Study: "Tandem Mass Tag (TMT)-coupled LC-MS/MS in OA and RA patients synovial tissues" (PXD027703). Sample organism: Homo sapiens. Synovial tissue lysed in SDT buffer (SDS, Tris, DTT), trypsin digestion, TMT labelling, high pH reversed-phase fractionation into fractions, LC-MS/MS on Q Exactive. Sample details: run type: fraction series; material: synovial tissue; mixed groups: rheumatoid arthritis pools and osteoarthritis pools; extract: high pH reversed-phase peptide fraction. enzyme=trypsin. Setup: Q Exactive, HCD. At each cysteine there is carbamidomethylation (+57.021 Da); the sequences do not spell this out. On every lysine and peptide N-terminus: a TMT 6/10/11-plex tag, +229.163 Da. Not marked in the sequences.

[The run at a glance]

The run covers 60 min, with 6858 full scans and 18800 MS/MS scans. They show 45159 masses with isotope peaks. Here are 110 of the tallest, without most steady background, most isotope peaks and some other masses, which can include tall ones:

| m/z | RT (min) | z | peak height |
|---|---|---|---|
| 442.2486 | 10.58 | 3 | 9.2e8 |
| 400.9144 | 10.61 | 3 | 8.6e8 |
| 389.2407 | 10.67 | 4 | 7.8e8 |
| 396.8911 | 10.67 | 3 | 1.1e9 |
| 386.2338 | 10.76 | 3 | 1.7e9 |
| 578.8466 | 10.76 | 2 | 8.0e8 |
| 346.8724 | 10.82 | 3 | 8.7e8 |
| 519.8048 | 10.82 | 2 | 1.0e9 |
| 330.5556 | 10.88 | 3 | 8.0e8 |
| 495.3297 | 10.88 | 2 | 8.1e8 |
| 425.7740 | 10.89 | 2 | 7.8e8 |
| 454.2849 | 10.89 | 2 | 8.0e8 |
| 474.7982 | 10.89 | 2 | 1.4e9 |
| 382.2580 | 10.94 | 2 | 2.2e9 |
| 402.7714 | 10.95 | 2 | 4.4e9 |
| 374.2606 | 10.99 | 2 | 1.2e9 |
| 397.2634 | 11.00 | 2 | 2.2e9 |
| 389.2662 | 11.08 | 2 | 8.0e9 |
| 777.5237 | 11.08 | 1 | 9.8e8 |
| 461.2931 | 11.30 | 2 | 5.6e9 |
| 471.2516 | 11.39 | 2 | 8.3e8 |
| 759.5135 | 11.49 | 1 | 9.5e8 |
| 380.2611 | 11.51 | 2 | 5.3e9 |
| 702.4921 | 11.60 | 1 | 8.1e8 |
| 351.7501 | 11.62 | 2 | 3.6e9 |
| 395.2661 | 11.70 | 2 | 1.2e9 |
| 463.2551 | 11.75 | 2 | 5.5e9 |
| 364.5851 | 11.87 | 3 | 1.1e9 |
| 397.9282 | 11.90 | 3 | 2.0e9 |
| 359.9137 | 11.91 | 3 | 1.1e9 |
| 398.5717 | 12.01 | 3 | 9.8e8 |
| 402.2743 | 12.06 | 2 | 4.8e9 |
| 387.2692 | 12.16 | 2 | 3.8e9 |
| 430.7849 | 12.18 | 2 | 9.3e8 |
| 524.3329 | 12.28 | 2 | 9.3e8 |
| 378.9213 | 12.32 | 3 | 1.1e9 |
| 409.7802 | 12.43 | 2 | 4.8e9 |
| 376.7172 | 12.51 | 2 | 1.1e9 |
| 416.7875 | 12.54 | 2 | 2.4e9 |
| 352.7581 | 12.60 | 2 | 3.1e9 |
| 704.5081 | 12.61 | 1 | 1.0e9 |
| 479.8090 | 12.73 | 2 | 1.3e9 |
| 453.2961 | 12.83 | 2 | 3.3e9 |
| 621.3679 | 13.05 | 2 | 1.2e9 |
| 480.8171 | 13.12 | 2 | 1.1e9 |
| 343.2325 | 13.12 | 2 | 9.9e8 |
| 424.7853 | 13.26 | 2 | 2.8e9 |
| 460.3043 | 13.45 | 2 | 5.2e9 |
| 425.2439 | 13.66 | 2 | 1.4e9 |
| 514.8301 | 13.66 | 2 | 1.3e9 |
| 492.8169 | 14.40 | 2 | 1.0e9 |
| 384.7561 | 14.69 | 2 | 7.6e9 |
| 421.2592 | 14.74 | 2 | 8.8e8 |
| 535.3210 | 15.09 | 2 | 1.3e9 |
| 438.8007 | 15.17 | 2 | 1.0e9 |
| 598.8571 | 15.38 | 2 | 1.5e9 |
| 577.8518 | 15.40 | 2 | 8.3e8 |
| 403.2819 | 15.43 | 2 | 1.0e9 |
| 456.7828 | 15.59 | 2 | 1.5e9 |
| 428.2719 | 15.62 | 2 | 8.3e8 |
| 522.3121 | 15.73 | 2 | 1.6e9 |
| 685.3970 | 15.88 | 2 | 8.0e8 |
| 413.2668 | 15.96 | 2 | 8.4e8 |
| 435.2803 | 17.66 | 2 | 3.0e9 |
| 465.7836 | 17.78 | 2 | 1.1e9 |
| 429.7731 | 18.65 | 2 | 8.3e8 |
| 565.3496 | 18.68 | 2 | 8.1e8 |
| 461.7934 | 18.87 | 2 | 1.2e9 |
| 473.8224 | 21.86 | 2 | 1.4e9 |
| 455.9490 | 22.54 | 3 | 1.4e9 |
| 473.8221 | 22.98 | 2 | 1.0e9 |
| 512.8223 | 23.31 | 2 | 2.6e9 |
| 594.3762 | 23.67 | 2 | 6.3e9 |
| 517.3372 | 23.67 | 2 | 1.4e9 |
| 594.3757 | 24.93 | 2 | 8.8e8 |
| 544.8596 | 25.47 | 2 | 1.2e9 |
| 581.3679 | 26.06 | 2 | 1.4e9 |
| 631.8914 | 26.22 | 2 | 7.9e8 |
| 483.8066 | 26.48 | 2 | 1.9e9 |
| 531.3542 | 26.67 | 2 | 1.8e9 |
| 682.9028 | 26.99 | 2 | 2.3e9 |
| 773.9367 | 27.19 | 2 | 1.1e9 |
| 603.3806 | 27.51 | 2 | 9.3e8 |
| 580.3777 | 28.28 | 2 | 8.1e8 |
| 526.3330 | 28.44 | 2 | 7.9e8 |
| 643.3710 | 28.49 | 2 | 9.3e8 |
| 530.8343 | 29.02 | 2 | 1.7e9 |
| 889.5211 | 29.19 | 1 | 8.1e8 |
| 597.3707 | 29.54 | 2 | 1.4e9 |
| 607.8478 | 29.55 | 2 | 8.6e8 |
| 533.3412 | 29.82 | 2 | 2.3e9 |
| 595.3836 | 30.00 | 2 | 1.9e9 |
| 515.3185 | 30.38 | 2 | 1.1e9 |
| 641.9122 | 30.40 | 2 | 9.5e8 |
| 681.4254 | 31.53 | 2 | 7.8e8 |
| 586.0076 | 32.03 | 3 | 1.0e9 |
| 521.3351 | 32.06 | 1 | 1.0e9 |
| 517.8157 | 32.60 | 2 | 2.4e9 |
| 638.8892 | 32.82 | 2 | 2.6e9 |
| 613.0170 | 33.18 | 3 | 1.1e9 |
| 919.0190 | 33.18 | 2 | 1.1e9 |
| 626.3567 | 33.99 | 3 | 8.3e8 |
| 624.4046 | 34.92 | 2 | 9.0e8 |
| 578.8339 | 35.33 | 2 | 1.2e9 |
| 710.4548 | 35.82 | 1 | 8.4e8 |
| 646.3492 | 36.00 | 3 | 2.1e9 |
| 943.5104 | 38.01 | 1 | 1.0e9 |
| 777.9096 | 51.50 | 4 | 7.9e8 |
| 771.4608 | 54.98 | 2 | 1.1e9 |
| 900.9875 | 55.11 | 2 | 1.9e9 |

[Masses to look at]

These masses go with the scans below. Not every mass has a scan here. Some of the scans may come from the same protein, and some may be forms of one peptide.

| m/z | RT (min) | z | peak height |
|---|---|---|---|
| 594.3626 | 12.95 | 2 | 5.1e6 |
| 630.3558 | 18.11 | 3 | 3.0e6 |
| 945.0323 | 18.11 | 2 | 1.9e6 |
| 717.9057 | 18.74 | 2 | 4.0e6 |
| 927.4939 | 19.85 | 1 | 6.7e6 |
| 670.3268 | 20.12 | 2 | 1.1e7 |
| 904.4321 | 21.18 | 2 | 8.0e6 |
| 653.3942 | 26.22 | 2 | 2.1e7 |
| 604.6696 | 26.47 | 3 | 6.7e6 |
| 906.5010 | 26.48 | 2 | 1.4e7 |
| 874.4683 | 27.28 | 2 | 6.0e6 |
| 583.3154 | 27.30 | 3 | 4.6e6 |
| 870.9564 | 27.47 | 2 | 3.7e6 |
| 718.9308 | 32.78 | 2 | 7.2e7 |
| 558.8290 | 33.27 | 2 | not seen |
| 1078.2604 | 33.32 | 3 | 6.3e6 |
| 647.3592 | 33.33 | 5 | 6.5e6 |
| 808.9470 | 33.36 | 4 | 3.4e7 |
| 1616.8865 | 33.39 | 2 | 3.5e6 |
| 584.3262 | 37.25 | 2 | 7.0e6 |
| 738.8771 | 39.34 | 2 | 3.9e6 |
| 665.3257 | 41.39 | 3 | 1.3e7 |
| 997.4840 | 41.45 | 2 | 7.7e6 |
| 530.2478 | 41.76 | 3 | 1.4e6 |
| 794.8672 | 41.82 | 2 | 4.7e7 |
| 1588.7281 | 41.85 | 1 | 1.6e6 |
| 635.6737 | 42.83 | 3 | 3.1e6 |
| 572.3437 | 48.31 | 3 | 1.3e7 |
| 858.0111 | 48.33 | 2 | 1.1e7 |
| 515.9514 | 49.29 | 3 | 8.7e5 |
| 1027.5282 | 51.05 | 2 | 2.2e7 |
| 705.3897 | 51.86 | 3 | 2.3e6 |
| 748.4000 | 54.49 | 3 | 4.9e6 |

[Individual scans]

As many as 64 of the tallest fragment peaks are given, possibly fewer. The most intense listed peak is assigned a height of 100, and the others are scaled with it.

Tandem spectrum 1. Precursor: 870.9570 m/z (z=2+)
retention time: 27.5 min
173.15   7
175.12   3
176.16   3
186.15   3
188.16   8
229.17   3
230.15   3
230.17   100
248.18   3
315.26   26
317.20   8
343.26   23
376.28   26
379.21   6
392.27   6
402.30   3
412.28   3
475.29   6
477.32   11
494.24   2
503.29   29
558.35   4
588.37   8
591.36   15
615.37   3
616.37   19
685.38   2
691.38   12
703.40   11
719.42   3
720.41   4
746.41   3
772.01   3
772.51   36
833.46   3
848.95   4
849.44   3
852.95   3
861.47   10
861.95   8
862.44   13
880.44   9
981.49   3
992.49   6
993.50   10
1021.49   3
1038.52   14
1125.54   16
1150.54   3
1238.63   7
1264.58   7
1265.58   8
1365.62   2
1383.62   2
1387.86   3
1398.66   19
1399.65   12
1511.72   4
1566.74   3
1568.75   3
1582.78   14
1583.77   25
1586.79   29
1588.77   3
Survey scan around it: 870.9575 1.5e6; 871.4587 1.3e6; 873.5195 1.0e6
Peptide: ICLSGTCENTK
Probability correct: 99%
Peaks accounted for:
  376.28 y1
  477.32 y2
  591.36 y3
  720.41 y4
  880.44 y5
  981.49 y6
  1038.52 y7
  1125.54 y8
  1238.63 y9
  1398.66 y10
  343.26 b1
  503.29 b2
  616.37 b3
  703.40 b4
  861.47 b6
  1021.49 b7
  1150.54 b8
  1264.58 b9
  1365.62 b10
  315.26 a1
  475.29 a2
  588.37 a3
  861.95 parent-H2O++
  862.44 parent-NH3++
  230.17 whole tag
  1265.58 b9 M+1

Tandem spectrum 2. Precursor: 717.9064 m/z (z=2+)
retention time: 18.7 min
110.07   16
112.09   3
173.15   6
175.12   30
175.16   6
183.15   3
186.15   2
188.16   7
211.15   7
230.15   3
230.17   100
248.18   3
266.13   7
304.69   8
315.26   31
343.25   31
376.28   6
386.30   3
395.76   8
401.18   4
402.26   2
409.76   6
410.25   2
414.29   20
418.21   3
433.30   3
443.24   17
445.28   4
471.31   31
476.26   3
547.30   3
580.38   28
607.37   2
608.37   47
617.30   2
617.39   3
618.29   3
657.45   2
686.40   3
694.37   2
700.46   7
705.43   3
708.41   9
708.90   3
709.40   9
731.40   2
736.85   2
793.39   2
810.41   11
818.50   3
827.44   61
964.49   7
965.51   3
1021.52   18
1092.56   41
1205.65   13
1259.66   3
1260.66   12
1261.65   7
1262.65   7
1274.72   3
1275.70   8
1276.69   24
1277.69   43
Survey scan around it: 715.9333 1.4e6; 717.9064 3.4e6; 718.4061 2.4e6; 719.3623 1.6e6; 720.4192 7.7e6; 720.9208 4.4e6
Peptide: IAGHPLAQNER
Probability correct: 99%
Peaks accounted for:
  175.12 y1
  418.21 y3
  617.30 y5
  827.44 y7
  964.49 y8
  1021.52 y9
  1092.56 y10
  343.25 b1
  414.29 b2
  471.31 b3
  608.37 b4
  705.43 b5
  818.50 b6
  409.76 b6++
  445.28 b7++
  401.18 y3-NH3
  810.41 y7-NH3
  315.26 a1
  386.30 a2
  580.38 a4
  708.90 parent-H2O++
  709.40 parent-NH3++
  183.15 int(PL-CO)
  211.15 int(PL)
  266.13 int(AGH)
  110.07 imm(H)
  112.09 imm(R-NH3)
  230.17 whole tag

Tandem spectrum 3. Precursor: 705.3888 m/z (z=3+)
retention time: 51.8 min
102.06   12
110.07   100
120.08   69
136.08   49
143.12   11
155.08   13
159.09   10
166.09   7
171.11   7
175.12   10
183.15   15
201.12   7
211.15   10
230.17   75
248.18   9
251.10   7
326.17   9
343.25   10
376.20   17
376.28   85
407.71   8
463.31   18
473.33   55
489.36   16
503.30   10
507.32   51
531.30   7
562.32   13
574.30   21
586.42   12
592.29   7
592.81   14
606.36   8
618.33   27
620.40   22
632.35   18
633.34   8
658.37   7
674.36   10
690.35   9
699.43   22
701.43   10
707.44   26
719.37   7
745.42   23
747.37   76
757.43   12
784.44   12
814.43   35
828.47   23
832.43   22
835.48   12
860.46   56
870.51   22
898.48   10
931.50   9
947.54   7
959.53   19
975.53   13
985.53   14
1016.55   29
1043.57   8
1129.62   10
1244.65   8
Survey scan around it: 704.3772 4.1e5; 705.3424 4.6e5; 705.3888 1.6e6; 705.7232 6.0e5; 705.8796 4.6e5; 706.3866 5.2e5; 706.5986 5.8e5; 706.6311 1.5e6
Peptide: SSVDELVGIDYSLMK
Probability correct: 99%
Peaks accounted for:
  376.28 y1
  507.32 y2
  620.40 y3
  707.44 y4
  870.51 y5
  985.53 y6
  503.30 b3
  618.33 b4
  747.37 b5
  860.46 b6
  959.53 b7
  1016.55 b8
  1129.62 b9
  1244.65 b10
  102.06 imm(E)
  136.08 imm(Y)
  230.17 whole tag

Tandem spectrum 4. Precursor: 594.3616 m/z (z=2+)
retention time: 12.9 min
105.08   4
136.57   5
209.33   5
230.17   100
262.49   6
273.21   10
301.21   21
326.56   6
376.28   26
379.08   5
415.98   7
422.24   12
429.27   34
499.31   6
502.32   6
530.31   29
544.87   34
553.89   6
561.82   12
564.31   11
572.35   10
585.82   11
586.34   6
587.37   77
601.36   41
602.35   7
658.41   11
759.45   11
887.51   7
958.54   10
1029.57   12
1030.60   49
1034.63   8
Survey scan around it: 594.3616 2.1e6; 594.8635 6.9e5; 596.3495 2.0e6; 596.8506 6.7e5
Peptide: AQTAPNK
Probability correct: 99%
Peaks accounted for:
  376.28 y1
  587.37 y3
  658.41 y4
  759.45 y5
  887.51 y6
  301.21 b1
  429.27 b2
  530.31 b3
  601.36 b4
  273.21 a1
  502.32 a3
  230.17 whole tag

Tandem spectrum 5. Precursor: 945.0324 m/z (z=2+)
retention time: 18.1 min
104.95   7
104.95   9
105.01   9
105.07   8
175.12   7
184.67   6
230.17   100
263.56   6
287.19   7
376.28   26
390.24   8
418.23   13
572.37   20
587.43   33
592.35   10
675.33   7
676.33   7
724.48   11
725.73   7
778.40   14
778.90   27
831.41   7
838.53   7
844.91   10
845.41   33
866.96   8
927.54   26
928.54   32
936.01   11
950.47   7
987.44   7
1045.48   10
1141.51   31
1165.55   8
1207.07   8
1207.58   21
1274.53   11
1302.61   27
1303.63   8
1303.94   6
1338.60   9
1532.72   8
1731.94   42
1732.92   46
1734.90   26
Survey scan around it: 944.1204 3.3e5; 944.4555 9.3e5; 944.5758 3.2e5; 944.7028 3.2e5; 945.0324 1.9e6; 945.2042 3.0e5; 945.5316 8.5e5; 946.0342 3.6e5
Peptide: KHNLCGESEK
Probability correct: 99%
Peaks accounted for:
  376.28 y1
  592.35 y3
  778.40 y5
  1165.55 y8
  1302.61 y9
  587.43 b1
  724.48 b2
  838.53 b3
  936.01 parent-H2O++

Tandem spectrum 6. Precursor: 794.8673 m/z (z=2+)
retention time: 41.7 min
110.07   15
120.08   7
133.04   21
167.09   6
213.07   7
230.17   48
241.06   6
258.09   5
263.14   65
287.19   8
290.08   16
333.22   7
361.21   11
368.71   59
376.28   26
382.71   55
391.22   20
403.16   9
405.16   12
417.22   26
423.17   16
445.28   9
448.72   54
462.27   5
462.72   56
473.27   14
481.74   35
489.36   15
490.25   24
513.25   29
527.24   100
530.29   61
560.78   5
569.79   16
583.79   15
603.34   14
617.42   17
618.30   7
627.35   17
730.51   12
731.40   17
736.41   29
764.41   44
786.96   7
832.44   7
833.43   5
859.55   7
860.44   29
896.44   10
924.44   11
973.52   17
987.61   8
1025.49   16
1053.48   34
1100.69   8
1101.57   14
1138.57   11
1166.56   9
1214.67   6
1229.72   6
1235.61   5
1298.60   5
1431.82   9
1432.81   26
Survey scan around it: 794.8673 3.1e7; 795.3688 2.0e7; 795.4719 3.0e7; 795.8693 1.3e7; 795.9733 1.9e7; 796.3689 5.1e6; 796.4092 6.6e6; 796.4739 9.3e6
Peptide: GWGPHCEICPF
Probability correct: 99%
Peaks accounted for:
  263.14 y2
  423.17 y3
  287.19 b1
  473.27 b2
  530.29 b3
  627.35 b4
  764.41 b5
  382.71 b5++
  924.44 b6
  462.72 b6++
  1053.48 b7
  527.24 b7++
  1166.56 b8
  583.79 b8++
  405.16 y3-H2O
  445.28 a2
  736.41 a5
  896.44 a6
  1025.49 a7
  1138.57 a8
  258.09 int(CP)
  290.08 int(CE)
  403.16 int(CEI)
  110.07 imm(H)
  120.08 imm(F)
  133.04 imm(C(cam))
  230.17 whole tag

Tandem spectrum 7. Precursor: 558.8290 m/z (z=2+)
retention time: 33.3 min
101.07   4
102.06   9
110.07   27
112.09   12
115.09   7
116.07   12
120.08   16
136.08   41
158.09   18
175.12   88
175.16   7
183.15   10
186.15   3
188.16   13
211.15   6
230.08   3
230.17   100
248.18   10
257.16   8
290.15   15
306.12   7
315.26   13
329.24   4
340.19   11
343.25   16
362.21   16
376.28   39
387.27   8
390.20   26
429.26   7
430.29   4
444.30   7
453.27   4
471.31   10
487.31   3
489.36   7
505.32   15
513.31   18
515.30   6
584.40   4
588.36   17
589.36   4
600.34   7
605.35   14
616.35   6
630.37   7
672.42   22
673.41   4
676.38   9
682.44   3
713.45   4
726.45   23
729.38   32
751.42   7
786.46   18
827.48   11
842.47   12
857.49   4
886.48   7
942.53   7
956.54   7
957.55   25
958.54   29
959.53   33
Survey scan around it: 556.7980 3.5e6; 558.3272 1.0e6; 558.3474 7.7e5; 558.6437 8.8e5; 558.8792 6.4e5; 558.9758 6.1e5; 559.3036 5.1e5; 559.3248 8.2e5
Peptide: CPLELVR picked at isotope +1
Probability correct: 90%
Peaks accounted for:
  175.12 y1
  387.27 y3
  726.45 y6
  390.20 b1
  600.34 b3
  729.38 b4
  842.47 b5
  158.09 y1-NH3
  257.16 y2-NH3
  362.21 a1
  340.19 int(PLE)
  453.27 int(PLEL)
  102.06 imm(E)
  112.09 imm(R-NH3)
  230.17 whole tag

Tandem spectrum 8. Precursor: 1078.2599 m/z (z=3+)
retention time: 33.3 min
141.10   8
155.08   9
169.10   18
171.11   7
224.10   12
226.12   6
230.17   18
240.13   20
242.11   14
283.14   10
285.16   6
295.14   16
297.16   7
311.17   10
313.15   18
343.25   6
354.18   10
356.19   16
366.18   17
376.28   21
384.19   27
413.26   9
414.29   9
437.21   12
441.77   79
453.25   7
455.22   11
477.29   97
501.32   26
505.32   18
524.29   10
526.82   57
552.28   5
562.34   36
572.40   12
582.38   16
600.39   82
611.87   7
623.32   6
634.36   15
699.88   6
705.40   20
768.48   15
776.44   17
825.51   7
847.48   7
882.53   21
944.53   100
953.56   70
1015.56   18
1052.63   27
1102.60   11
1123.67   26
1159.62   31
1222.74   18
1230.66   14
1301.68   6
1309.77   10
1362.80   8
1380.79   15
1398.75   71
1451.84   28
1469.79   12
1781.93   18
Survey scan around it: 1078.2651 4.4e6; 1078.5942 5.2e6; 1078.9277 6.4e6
Peptide: LASVPAGGAVAVSAAPGSAAPAAGSAPAAAEEK
Probability correct: 99%
Peaks accounted for:
  376.28 y1
  505.32 y2
  634.36 y3
  705.40 y4
  776.44 y5
  847.48 y6
  944.53 y7
  1015.56 y8
  1102.60 y9
  1159.62 y10
  1230.66 y11
  1301.68 y12
  1398.75 y13
  699.88 y13++
  1469.79 y14
  1781.93 y18
  343.25 b1
  414.29 b2
  501.32 b3
  600.39 b4
  768.48 b6
  825.51 b7
  882.53 b8
  953.56 b9
  1052.63 b10
  1123.67 b11
  1222.74 b12
  1309.77 b13
  1451.84 b15
  582.38 b4-H2O
  1362.80 b14-H2O
  572.40 a4
  141.10 int(PA-CO)
  155.08 int(PG)
  169.10 int(PA)
  171.11 int(AV)
  224.10 int(PGS-H2O)
  226.12 int(PAG)
  240.13 int(AAP)
  242.11 int(PGS)
  283.14 int(PAGG)
  285.16 int(GGAV)
  297.16 int(AAPG)
  311.17 int(AAPA)
  313.15 int(APGS)
  354.18 int(PAGGA)
  384.19 int(PGSAA)
  453.25 int(PAGGAV)
  455.22 int(PAAGSA)
  230.17 whole tag

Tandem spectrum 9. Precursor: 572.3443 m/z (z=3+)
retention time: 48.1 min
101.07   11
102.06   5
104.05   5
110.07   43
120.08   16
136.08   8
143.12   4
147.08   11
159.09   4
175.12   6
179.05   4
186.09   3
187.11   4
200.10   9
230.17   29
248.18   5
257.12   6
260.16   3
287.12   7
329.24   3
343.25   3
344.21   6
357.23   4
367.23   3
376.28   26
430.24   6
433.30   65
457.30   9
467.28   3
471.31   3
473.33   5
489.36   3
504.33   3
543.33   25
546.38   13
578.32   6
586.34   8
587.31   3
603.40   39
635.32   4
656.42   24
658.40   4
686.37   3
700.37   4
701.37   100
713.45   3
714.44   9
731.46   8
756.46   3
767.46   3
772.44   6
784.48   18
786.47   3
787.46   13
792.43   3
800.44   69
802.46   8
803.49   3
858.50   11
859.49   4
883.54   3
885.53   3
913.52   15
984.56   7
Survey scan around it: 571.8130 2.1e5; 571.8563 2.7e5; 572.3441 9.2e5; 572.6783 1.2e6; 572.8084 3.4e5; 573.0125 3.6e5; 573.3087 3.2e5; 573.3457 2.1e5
Peptide: NIEDVIAQGIGK
Probability correct: 99%
Peaks accounted for:
  376.28 y1
  433.30 y2
  546.38 y3
  603.40 y4
  731.46 y5
  344.21 b1
  457.30 b2
  586.34 b3
  701.37 b4
  800.44 b5
  913.52 b6
  984.56 b7
  714.44 y5-NH3
  772.44 a5
  885.53 a6
  186.09 int(QG)
  200.10 int(AQ)
  257.12 int(AQG)
  101.07 imm(Q)
  102.06 imm(E)
  230.17 whole tag

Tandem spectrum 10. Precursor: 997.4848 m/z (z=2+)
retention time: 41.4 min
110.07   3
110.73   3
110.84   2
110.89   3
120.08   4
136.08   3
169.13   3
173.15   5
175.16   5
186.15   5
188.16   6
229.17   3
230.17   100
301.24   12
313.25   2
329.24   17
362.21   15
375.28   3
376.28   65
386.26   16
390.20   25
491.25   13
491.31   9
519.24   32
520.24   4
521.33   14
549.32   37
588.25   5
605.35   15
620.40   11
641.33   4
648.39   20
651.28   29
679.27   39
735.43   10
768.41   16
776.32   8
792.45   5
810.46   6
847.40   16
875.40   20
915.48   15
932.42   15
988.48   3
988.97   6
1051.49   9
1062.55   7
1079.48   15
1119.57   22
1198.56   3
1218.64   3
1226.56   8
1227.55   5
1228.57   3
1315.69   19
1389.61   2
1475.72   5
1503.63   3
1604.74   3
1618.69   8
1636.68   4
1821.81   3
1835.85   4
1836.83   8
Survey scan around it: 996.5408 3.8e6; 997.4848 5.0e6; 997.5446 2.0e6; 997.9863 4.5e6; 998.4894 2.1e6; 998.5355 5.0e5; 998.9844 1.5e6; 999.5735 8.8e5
Peptide: CECPVGFFYNDK
Probability correct: 99%
Peaks accounted for:
  376.28 y1
  491.31 y2
  605.35 y3
  768.41 y4
  915.48 y5
  1062.55 y6
  1119.57 y7
  1218.64 y8
  1315.69 y9
  1475.72 y10
  390.20 b1
  519.24 b2
  679.27 b3
  776.32 b4
  875.40 b5
  932.42 b6
  1079.48 b7
  1226.56 b8
  1389.61 b9
  1618.69 b11
  362.21 a1
  491.25 a2
  651.28 a3
  847.40 a5
  1051.49 a7
  1198.56 a8
  988.48 parent-H2O++
  988.97 parent-NH3++
  120.08 imm(F)
  136.08 imm(Y)
  230.17 whole tag

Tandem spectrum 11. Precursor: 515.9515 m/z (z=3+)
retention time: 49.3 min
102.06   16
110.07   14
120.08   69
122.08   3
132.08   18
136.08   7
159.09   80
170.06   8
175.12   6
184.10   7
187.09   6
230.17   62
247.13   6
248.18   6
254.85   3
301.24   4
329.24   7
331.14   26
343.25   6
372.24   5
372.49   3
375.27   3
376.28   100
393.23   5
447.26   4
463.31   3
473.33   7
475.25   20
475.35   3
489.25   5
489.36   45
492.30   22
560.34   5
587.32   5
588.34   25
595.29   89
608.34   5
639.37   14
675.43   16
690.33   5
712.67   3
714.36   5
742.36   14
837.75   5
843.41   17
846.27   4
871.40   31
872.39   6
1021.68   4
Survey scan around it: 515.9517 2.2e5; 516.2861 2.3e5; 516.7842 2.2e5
Peptide: YSDFEWLK
Probability correct: 99%
Peaks accounted for:
  376.28 y1
  489.36 y2
  675.43 y3
  393.23 b1
  595.29 b3
  742.36 b4
  871.40 b5
  843.41 a5
  102.06 imm(E)
  120.08 imm(F)
  136.08 imm(Y)
  159.09 imm(W)
  230.17 whole tag

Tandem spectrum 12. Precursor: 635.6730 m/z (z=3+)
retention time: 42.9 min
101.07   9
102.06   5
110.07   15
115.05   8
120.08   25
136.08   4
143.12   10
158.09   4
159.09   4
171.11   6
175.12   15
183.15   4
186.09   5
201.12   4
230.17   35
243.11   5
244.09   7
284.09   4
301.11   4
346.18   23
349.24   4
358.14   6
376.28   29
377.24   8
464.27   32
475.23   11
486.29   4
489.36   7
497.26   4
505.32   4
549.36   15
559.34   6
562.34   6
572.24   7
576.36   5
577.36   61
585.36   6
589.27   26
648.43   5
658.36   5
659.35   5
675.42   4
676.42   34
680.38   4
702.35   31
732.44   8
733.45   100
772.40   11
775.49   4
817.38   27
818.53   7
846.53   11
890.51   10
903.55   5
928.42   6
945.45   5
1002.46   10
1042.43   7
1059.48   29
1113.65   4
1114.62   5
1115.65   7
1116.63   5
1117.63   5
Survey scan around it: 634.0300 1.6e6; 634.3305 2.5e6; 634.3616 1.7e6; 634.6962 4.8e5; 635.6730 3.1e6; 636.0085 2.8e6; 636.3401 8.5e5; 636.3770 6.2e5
Peptide: FSLVGIGGQDLNEGNR
Probability correct: 99%
Peaks accounted for:
  175.12 y1
  346.18 y3
  475.23 y4
  589.27 y5
  702.35 y6
  817.38 y7
  945.45 y8
  1002.46 y9
  1059.48 y10
  377.24 b1
  464.27 b2
  577.36 b3
  676.42 b4
  733.45 b5
  846.53 b6
  903.55 b7
  158.09 y1-NH3
  572.24 y5-NH3
  928.42 y8-NH3
  559.34 b3-H2O
  349.24 a1
  549.36 a3
  648.43 a4
  818.53 a6
  115.05 int(GG)
  143.12 int(GI-CO)
  171.11 int(GI)
  186.09 int(GQ)
  201.12 int(SL)
  243.11 int(GGQ)
  244.09 int(QD)
  301.11 int(GQD)
  358.14 int(GGQD)
  101.07 imm(Q)
  102.06 imm(E)
  120.08 imm(F)
  230.17 whole tag

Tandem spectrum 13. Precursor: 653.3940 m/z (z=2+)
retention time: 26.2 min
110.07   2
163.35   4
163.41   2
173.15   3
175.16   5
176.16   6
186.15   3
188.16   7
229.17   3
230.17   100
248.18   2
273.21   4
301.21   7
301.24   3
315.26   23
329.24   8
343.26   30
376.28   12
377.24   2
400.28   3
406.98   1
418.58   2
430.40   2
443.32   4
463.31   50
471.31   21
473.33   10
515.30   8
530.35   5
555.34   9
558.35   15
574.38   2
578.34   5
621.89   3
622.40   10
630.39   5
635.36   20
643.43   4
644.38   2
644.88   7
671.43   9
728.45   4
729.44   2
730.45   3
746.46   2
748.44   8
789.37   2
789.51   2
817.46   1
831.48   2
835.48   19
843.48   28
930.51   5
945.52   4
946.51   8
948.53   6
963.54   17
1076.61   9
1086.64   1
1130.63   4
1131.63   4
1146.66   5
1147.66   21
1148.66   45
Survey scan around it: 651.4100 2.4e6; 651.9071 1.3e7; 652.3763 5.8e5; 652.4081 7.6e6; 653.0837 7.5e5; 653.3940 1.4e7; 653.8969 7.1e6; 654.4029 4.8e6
Peptide: IQSLGDSK
Probability correct: 99%
Peaks accounted for:
  376.28 y1
  463.31 y2
  578.34 y3
  635.36 y4
  748.44 y5
  835.48 y6
  963.54 y7
  343.26 b1
  471.31 b2
  558.35 b3
  671.43 b4
  728.45 b5
  843.48 b6
  930.51 b7
  817.46 y6-H2O
  945.52 y7-H2O
  946.51 y7-NH3
  315.26 a1
  443.32 a2
  530.35 a3
  643.43 a4
  644.88 parent-NH3++
  230.17 whole tag

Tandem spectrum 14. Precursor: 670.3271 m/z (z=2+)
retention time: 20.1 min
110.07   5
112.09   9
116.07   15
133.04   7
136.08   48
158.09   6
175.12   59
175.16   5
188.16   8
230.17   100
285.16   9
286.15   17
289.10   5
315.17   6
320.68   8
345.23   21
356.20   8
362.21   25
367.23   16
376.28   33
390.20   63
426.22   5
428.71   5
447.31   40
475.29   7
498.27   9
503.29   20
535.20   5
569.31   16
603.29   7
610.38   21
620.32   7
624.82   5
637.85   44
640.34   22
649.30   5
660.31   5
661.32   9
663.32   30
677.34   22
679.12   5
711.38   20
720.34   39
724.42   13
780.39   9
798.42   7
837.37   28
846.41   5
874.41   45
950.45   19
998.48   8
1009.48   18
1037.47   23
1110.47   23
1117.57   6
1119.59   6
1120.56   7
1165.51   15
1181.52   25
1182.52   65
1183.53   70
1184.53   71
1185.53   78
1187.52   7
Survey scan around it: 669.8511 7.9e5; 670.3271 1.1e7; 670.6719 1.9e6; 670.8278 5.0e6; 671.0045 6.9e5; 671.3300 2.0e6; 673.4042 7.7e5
Peptide: CICGPGYQR
Probability correct: 99%
Peaks accounted for:
  175.12 y1
  620.32 y5
  677.34 y6
  837.37 y7
  950.45 y8
  390.20 b1
  503.29 b2
  663.32 b3
  720.34 b4
  874.41 b6
  1037.47 b7
  158.09 y1-NH3
  286.15 y2-NH3
  603.29 y5-NH3
  660.31 y6-NH3
  362.21 a1
  475.29 a2
  661.32 parent-H2O++
  112.09 imm(R-NH3)
  133.04 imm(C(cam))
  136.08 imm(Y)
  230.17 whole tag

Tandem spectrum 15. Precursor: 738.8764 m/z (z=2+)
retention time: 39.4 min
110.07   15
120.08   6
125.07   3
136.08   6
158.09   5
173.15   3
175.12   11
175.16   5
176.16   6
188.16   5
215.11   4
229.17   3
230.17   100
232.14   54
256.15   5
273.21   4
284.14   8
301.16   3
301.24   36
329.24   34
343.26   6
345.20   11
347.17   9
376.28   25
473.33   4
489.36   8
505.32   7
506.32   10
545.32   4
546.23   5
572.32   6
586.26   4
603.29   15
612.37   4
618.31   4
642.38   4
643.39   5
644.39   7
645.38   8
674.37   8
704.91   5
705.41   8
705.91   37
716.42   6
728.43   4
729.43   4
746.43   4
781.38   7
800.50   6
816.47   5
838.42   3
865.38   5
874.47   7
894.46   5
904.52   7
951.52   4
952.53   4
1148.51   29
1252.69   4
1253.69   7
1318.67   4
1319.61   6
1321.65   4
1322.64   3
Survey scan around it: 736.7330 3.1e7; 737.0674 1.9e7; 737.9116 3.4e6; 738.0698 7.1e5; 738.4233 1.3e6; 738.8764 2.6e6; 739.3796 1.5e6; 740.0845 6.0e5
Peptide: VPWFDQQN(deam)GR
Probability correct: 99%
Peaks accounted for:
  175.12 y1
  232.14 y2
  347.17 y3
  603.29 y5
  865.38 y7
  1148.51 y9
  329.24 b1
  612.37 b3
  874.47 b5
  158.09 y1-NH3
  215.11 y2-NH3
  586.26 y5-NH3
  301.24 a1
  546.23 int(PWFD)
  120.08 imm(F)
  230.17 whole tag

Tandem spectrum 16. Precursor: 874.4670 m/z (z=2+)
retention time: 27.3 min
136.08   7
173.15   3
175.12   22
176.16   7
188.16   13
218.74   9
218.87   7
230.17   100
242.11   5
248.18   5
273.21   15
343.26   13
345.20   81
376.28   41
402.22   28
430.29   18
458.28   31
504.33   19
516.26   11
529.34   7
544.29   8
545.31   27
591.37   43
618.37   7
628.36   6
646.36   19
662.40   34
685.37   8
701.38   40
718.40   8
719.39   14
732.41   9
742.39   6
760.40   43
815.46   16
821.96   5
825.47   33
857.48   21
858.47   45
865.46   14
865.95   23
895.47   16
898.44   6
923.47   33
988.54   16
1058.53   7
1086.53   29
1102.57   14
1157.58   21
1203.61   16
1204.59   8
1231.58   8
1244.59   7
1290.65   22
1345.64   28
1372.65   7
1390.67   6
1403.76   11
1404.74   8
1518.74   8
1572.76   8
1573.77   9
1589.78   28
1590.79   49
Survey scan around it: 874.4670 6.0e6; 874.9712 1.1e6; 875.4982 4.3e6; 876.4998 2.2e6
Peptide: DISTNYYASQK
Probability correct: 99%
Peaks accounted for:
  376.28 y1
  504.33 y2
  591.37 y3
  662.40 y4
  825.47 y5
  988.54 y6
  1102.57 y7
  1203.61 y8
  1290.65 y9
  1403.76 y10
  345.20 b1
  458.28 b2
  545.31 b3
  646.36 b4
  760.40 b5
  923.47 b6
  1086.53 b7
  1157.58 b8
  1244.59 b9
  1372.65 b10
  628.36 b4-H2O
  742.39 b5-H2O
  430.29 a2
  618.37 a4
  732.41 a5
  895.47 a6
  1058.53 a7
  865.46 parent-H2O++
  865.95 parent-NH3++
  136.08 imm(Y)
  230.17 whole tag

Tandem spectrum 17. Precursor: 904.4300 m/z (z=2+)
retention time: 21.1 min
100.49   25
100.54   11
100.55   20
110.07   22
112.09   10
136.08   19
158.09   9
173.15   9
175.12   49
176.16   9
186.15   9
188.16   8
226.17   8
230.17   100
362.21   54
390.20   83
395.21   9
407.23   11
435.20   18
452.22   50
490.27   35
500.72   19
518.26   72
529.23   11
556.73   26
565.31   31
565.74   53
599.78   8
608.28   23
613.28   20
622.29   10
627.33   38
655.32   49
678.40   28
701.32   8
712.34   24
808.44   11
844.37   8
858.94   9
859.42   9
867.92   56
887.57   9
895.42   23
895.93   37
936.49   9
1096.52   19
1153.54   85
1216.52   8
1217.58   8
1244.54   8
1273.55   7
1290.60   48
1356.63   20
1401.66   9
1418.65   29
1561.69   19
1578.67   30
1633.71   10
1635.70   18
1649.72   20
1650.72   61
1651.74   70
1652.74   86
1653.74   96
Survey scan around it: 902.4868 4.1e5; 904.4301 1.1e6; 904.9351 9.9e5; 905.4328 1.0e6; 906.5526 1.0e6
Peptide: no peptide assigned

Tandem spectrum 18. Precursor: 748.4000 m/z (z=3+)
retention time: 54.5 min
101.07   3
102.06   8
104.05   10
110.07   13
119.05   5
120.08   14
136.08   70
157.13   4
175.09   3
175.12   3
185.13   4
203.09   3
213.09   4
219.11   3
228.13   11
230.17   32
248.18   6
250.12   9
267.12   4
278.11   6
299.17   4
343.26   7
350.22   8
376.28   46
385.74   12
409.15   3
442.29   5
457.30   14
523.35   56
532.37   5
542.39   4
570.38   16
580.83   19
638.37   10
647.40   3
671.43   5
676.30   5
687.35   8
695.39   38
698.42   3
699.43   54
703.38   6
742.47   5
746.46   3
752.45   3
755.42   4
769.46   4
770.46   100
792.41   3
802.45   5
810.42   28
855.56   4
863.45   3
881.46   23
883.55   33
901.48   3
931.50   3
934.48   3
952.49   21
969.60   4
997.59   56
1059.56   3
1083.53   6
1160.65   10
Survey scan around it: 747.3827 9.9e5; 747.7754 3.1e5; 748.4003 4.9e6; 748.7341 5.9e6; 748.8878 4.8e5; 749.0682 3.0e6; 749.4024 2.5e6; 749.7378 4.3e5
Peptide: LNLEAINYMAADGDFK
Probability correct: 99%
Peaks accounted for:
  376.28 y1
  523.35 y2
  638.37 y3
  695.39 y4
  810.42 y5
  881.46 y6
  952.49 y7
  1083.53 y8
  343.26 b1
  457.30 b2
  570.38 b3
  699.43 b4
  770.46 b5
  883.55 b6
  997.59 b7
  1160.65 b8
  792.41 y5-H2O
  863.45 y6-H2O
  934.48 y7-H2O
  752.45 b5-H2O
  542.39 a3
  671.43 a4
  855.56 a6
  157.13 int(AI-CO)
  175.09 int(MA-CO)
  185.13 int(AI)
  203.09 int(MA)
  228.13 int(NL)
  250.12 int(NY-CO)
  278.11 int(NY)
  299.17 int(AIN)
  409.15 int(NYM)
  102.06 imm(E)
  104.05 imm(M)
  120.08 imm(F)
  136.08 imm(Y)
  230.17 whole tag

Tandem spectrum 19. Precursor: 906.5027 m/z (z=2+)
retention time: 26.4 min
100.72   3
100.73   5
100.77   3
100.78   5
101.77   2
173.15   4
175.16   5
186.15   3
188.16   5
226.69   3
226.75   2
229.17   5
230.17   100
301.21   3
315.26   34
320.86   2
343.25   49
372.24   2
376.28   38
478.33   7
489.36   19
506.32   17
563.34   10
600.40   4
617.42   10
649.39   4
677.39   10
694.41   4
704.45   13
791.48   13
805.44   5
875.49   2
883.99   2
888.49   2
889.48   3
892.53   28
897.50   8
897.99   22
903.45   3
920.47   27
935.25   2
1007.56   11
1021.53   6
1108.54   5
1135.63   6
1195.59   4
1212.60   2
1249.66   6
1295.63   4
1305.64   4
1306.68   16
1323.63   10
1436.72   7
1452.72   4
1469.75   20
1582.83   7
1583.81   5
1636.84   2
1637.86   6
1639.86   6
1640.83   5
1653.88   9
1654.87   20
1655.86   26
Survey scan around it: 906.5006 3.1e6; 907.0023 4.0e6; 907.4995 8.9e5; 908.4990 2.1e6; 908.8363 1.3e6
Peptide: IYGNQDTSSQLK
Probability correct: 99%
Peaks accounted for:
  376.28 y1
  489.36 y2
  617.42 y3
  704.45 y4
  791.48 y5
  892.53 y6
  1007.56 y7
  1135.63 y8
  1249.66 y9
  1306.68 y10
  1469.75 y11
  343.25 b1
  506.32 b2
  563.34 b3
  677.39 b4
  805.44 b5
  920.47 b6
  1021.53 b7
  1108.54 b8
  1195.59 b9
  1323.63 b10
  1436.72 b11
  600.40 y3-NH3
  1452.72 y11-NH3
  903.45 b6-NH3
  315.26 a1
  478.33 a2
  649.39 a4
  897.50 parent-H2O++
  897.99 parent-NH3++
  230.17 whole tag

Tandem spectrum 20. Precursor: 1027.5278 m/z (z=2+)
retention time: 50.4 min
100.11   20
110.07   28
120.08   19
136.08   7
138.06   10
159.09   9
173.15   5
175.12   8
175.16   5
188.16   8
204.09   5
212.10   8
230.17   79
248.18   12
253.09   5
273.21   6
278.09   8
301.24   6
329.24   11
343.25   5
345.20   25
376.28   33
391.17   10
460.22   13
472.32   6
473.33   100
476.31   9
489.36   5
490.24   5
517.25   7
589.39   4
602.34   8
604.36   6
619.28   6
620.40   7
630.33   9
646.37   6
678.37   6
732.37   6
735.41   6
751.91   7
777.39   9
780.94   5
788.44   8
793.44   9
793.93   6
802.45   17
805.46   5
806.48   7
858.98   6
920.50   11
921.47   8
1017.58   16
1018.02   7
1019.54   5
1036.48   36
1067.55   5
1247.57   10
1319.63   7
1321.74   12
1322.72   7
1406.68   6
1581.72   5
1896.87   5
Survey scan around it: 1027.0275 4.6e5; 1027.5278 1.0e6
Peptide: VFITDDFHDMMPK
Probability correct: 98%
Peaks accounted for:
  376.28 y1
  473.33 y2
  604.36 y3
  735.41 y4
  329.24 b1
  476.31 b2
  589.39 b3
  805.46 b5
  920.50 b6
  1067.55 b7
  1319.63 b9
  1581.72 b11
  301.24 a1
  110.07 imm(H)
  120.08 imm(F)
  230.17 whole tag

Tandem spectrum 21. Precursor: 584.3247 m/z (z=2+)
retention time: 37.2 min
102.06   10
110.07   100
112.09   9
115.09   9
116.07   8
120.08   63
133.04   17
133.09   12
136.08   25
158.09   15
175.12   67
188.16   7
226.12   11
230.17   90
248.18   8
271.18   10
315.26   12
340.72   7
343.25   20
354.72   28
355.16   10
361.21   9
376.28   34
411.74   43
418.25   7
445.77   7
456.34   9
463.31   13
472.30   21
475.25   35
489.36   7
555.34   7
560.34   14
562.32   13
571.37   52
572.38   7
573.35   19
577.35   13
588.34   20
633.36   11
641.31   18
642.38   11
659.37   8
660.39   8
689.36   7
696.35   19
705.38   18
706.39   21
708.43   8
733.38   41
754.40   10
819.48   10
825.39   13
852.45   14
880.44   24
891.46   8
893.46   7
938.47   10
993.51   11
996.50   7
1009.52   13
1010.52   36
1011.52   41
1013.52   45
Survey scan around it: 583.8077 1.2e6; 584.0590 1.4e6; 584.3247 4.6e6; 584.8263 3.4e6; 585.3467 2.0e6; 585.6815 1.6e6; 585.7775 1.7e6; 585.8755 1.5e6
Peptide: LETCFLR
Probability correct: 99%
Peaks accounted for:
  175.12 y1
  696.35 y5
  825.39 y6
  343.25 b1
  472.30 b2
  573.35 b3
  733.38 b4
  880.44 b5
  158.09 y1-NH3
  271.18 y2-NH3
  418.25 y3-NH3
  555.34 b3-H2O
  315.26 a1
  705.38 a4
  852.45 a5
  102.06 imm(E)
  112.09 imm(R-NH3)
  120.08 imm(F)
  133.04 imm(C(cam))
  230.17 whole tag

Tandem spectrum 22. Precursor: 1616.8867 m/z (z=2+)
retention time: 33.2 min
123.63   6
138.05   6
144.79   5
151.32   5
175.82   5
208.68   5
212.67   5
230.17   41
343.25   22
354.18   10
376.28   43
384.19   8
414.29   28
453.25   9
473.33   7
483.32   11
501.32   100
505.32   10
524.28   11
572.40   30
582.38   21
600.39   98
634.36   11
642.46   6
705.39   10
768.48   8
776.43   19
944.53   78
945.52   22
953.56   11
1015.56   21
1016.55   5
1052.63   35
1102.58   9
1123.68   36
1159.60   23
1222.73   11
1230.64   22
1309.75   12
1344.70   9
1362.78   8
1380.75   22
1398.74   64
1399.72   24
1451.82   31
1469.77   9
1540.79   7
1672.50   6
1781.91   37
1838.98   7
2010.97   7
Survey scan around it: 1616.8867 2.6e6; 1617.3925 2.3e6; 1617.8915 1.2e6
Same neutral mass as scan 8, at another charge and at about the same time. Recurring here: that scan's y7, y8, y9, y10, y11, y13, y14 and y18.
Peptide: LASVPAGGAVAVSAAPGSAAPAAGSAPAAAEEK
Probability correct: 99%
Peaks accounted for:
  376.28 y1
  505.32 y2
  634.36 y3
  705.39 y4
  776.43 y5
  944.53 y7
  1015.56 y8
  1102.58 y9
  1159.60 y10
  1230.64 y11
  1398.74 y13
  1469.77 y14
  1781.91 y18
  343.25 b1
  414.29 b2
  501.32 b3
  600.39 b4
  768.48 b6
  953.56 b9
  1052.63 b10
  1123.68 b11
  1222.73 b12
  1309.75 b13
  1451.82 b15
  1380.75 y13-H2O
  483.32 b3-H2O
  582.38 b4-H2O
  1362.78 b14-H2O
  473.33 a3
  572.40 a4
  354.18 int(PAGGA)
  230.17 whole tag

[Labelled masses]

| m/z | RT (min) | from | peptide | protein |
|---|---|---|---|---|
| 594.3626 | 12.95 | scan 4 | AQTAPNK | AARS1 |
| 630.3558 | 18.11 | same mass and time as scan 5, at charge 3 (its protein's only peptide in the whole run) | KHNLCGESEK | GSTM2 (rests on one peptide) |
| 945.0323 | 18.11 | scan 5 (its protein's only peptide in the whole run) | KHNLCGESEK | GSTM2 (rests on one peptide) |
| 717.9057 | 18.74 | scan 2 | IAGHPLAQNER | SNX12 |
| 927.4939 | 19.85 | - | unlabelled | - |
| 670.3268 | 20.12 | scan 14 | CICGPGYQR | FBN1 |
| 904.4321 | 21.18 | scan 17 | unlabelled | - |
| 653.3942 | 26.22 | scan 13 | IQSLGDSK | AARS1 |
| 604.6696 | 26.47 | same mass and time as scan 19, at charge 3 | IYGNQDTSSQLK | ITIH2 |
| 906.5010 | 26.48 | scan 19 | IYGNQDTSSQLK | ITIH2 |
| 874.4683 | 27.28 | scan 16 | DISTNYYASQK | HSP90B1 |
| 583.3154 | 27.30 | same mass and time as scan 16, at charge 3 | DISTNYYASQK | HSP90B1 |
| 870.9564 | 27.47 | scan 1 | ICLSGTCENTK | FBN1 |
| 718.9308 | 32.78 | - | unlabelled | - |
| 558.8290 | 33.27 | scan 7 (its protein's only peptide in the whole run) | CPLELVR picked at isotope +1 | STAT5A (rests on one peptide) |
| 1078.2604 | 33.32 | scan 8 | LASVPAGGAVAVSAAPGSAAPAAGSAPAAAEEK | RPLP2 |
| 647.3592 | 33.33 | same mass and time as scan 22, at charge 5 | LASVPAGGAVAVSAAPGSAAPAAGSAPAAAEEK | RPLP2 |
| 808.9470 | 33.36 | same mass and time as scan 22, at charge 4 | LASVPAGGAVAVSAAPGSAAPAAGSAPAAAEEK | RPLP2 |
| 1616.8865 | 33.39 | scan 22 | LASVPAGGAVAVSAAPGSAAPAAGSAPAAAEEK | RPLP2 |
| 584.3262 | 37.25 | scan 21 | LETCFLR | FBN1 |
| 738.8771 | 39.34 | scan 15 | VPWFDQQN(deam)GR | H1-10 |
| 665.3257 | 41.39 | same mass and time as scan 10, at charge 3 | CECPVGFFYNDK | FBN1 |
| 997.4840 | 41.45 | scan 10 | CECPVGFFYNDK | FBN1 |
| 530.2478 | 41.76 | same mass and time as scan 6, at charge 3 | GWGPHCEICPF | FBN1 |
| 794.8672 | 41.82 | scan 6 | GWGPHCEICPF | FBN1 |
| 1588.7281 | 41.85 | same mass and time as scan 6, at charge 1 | GWGPHCEICPF | FBN1 |
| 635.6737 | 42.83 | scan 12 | FSLVGIGGQDLNEGNR | LCP1 |
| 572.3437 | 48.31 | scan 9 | NIEDVIAQGIGK | RPLP2 |
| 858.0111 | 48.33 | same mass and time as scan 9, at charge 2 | NIEDVIAQGIGK | RPLP2 |
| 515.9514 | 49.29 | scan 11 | YSDFEWLK | SNX12 |
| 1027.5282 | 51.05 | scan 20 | VFITDDFHDMMPK | HSP90B1 |
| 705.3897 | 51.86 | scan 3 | SSVDELVGIDYSLMK | PLTP |
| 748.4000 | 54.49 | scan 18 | LNLEAINYMAADGDFK | LGALS1 |

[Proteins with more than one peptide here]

- Scans 1, 6, 10, 14 and 21: 5 peptides of Fibrillin-1 (FBN1, P35555). These scans cover residues 955-961, 1290-1300, 1791-1802, 2274-2282 and 2370-2380 of its 2871 residues.
- Scans 2 and 11: 2 peptides of Sorting nexin-12 (SNX12, Q9UMY4). These scans cover residues 72-79 and 130-140 of its 162 residues.
- Scans 4 and 13: 2 peptides of Alanine--tRNA ligase, cytoplasmic (AARS1, P49588). These scans cover residues 397-404 and 783-789 of its 968 residues.
- Scans 8, 9 and 22: 2 peptides of Large ribosomal subunit protein P2 (RPLP2, P05387). These scans cover residues 50-94 of its 115 residues.
- Scans 16 and 20: 2 peptides of Endoplasmin (HSP90B1, P14625). These scans cover residues 416-428 and 672-682 of its 803 residues.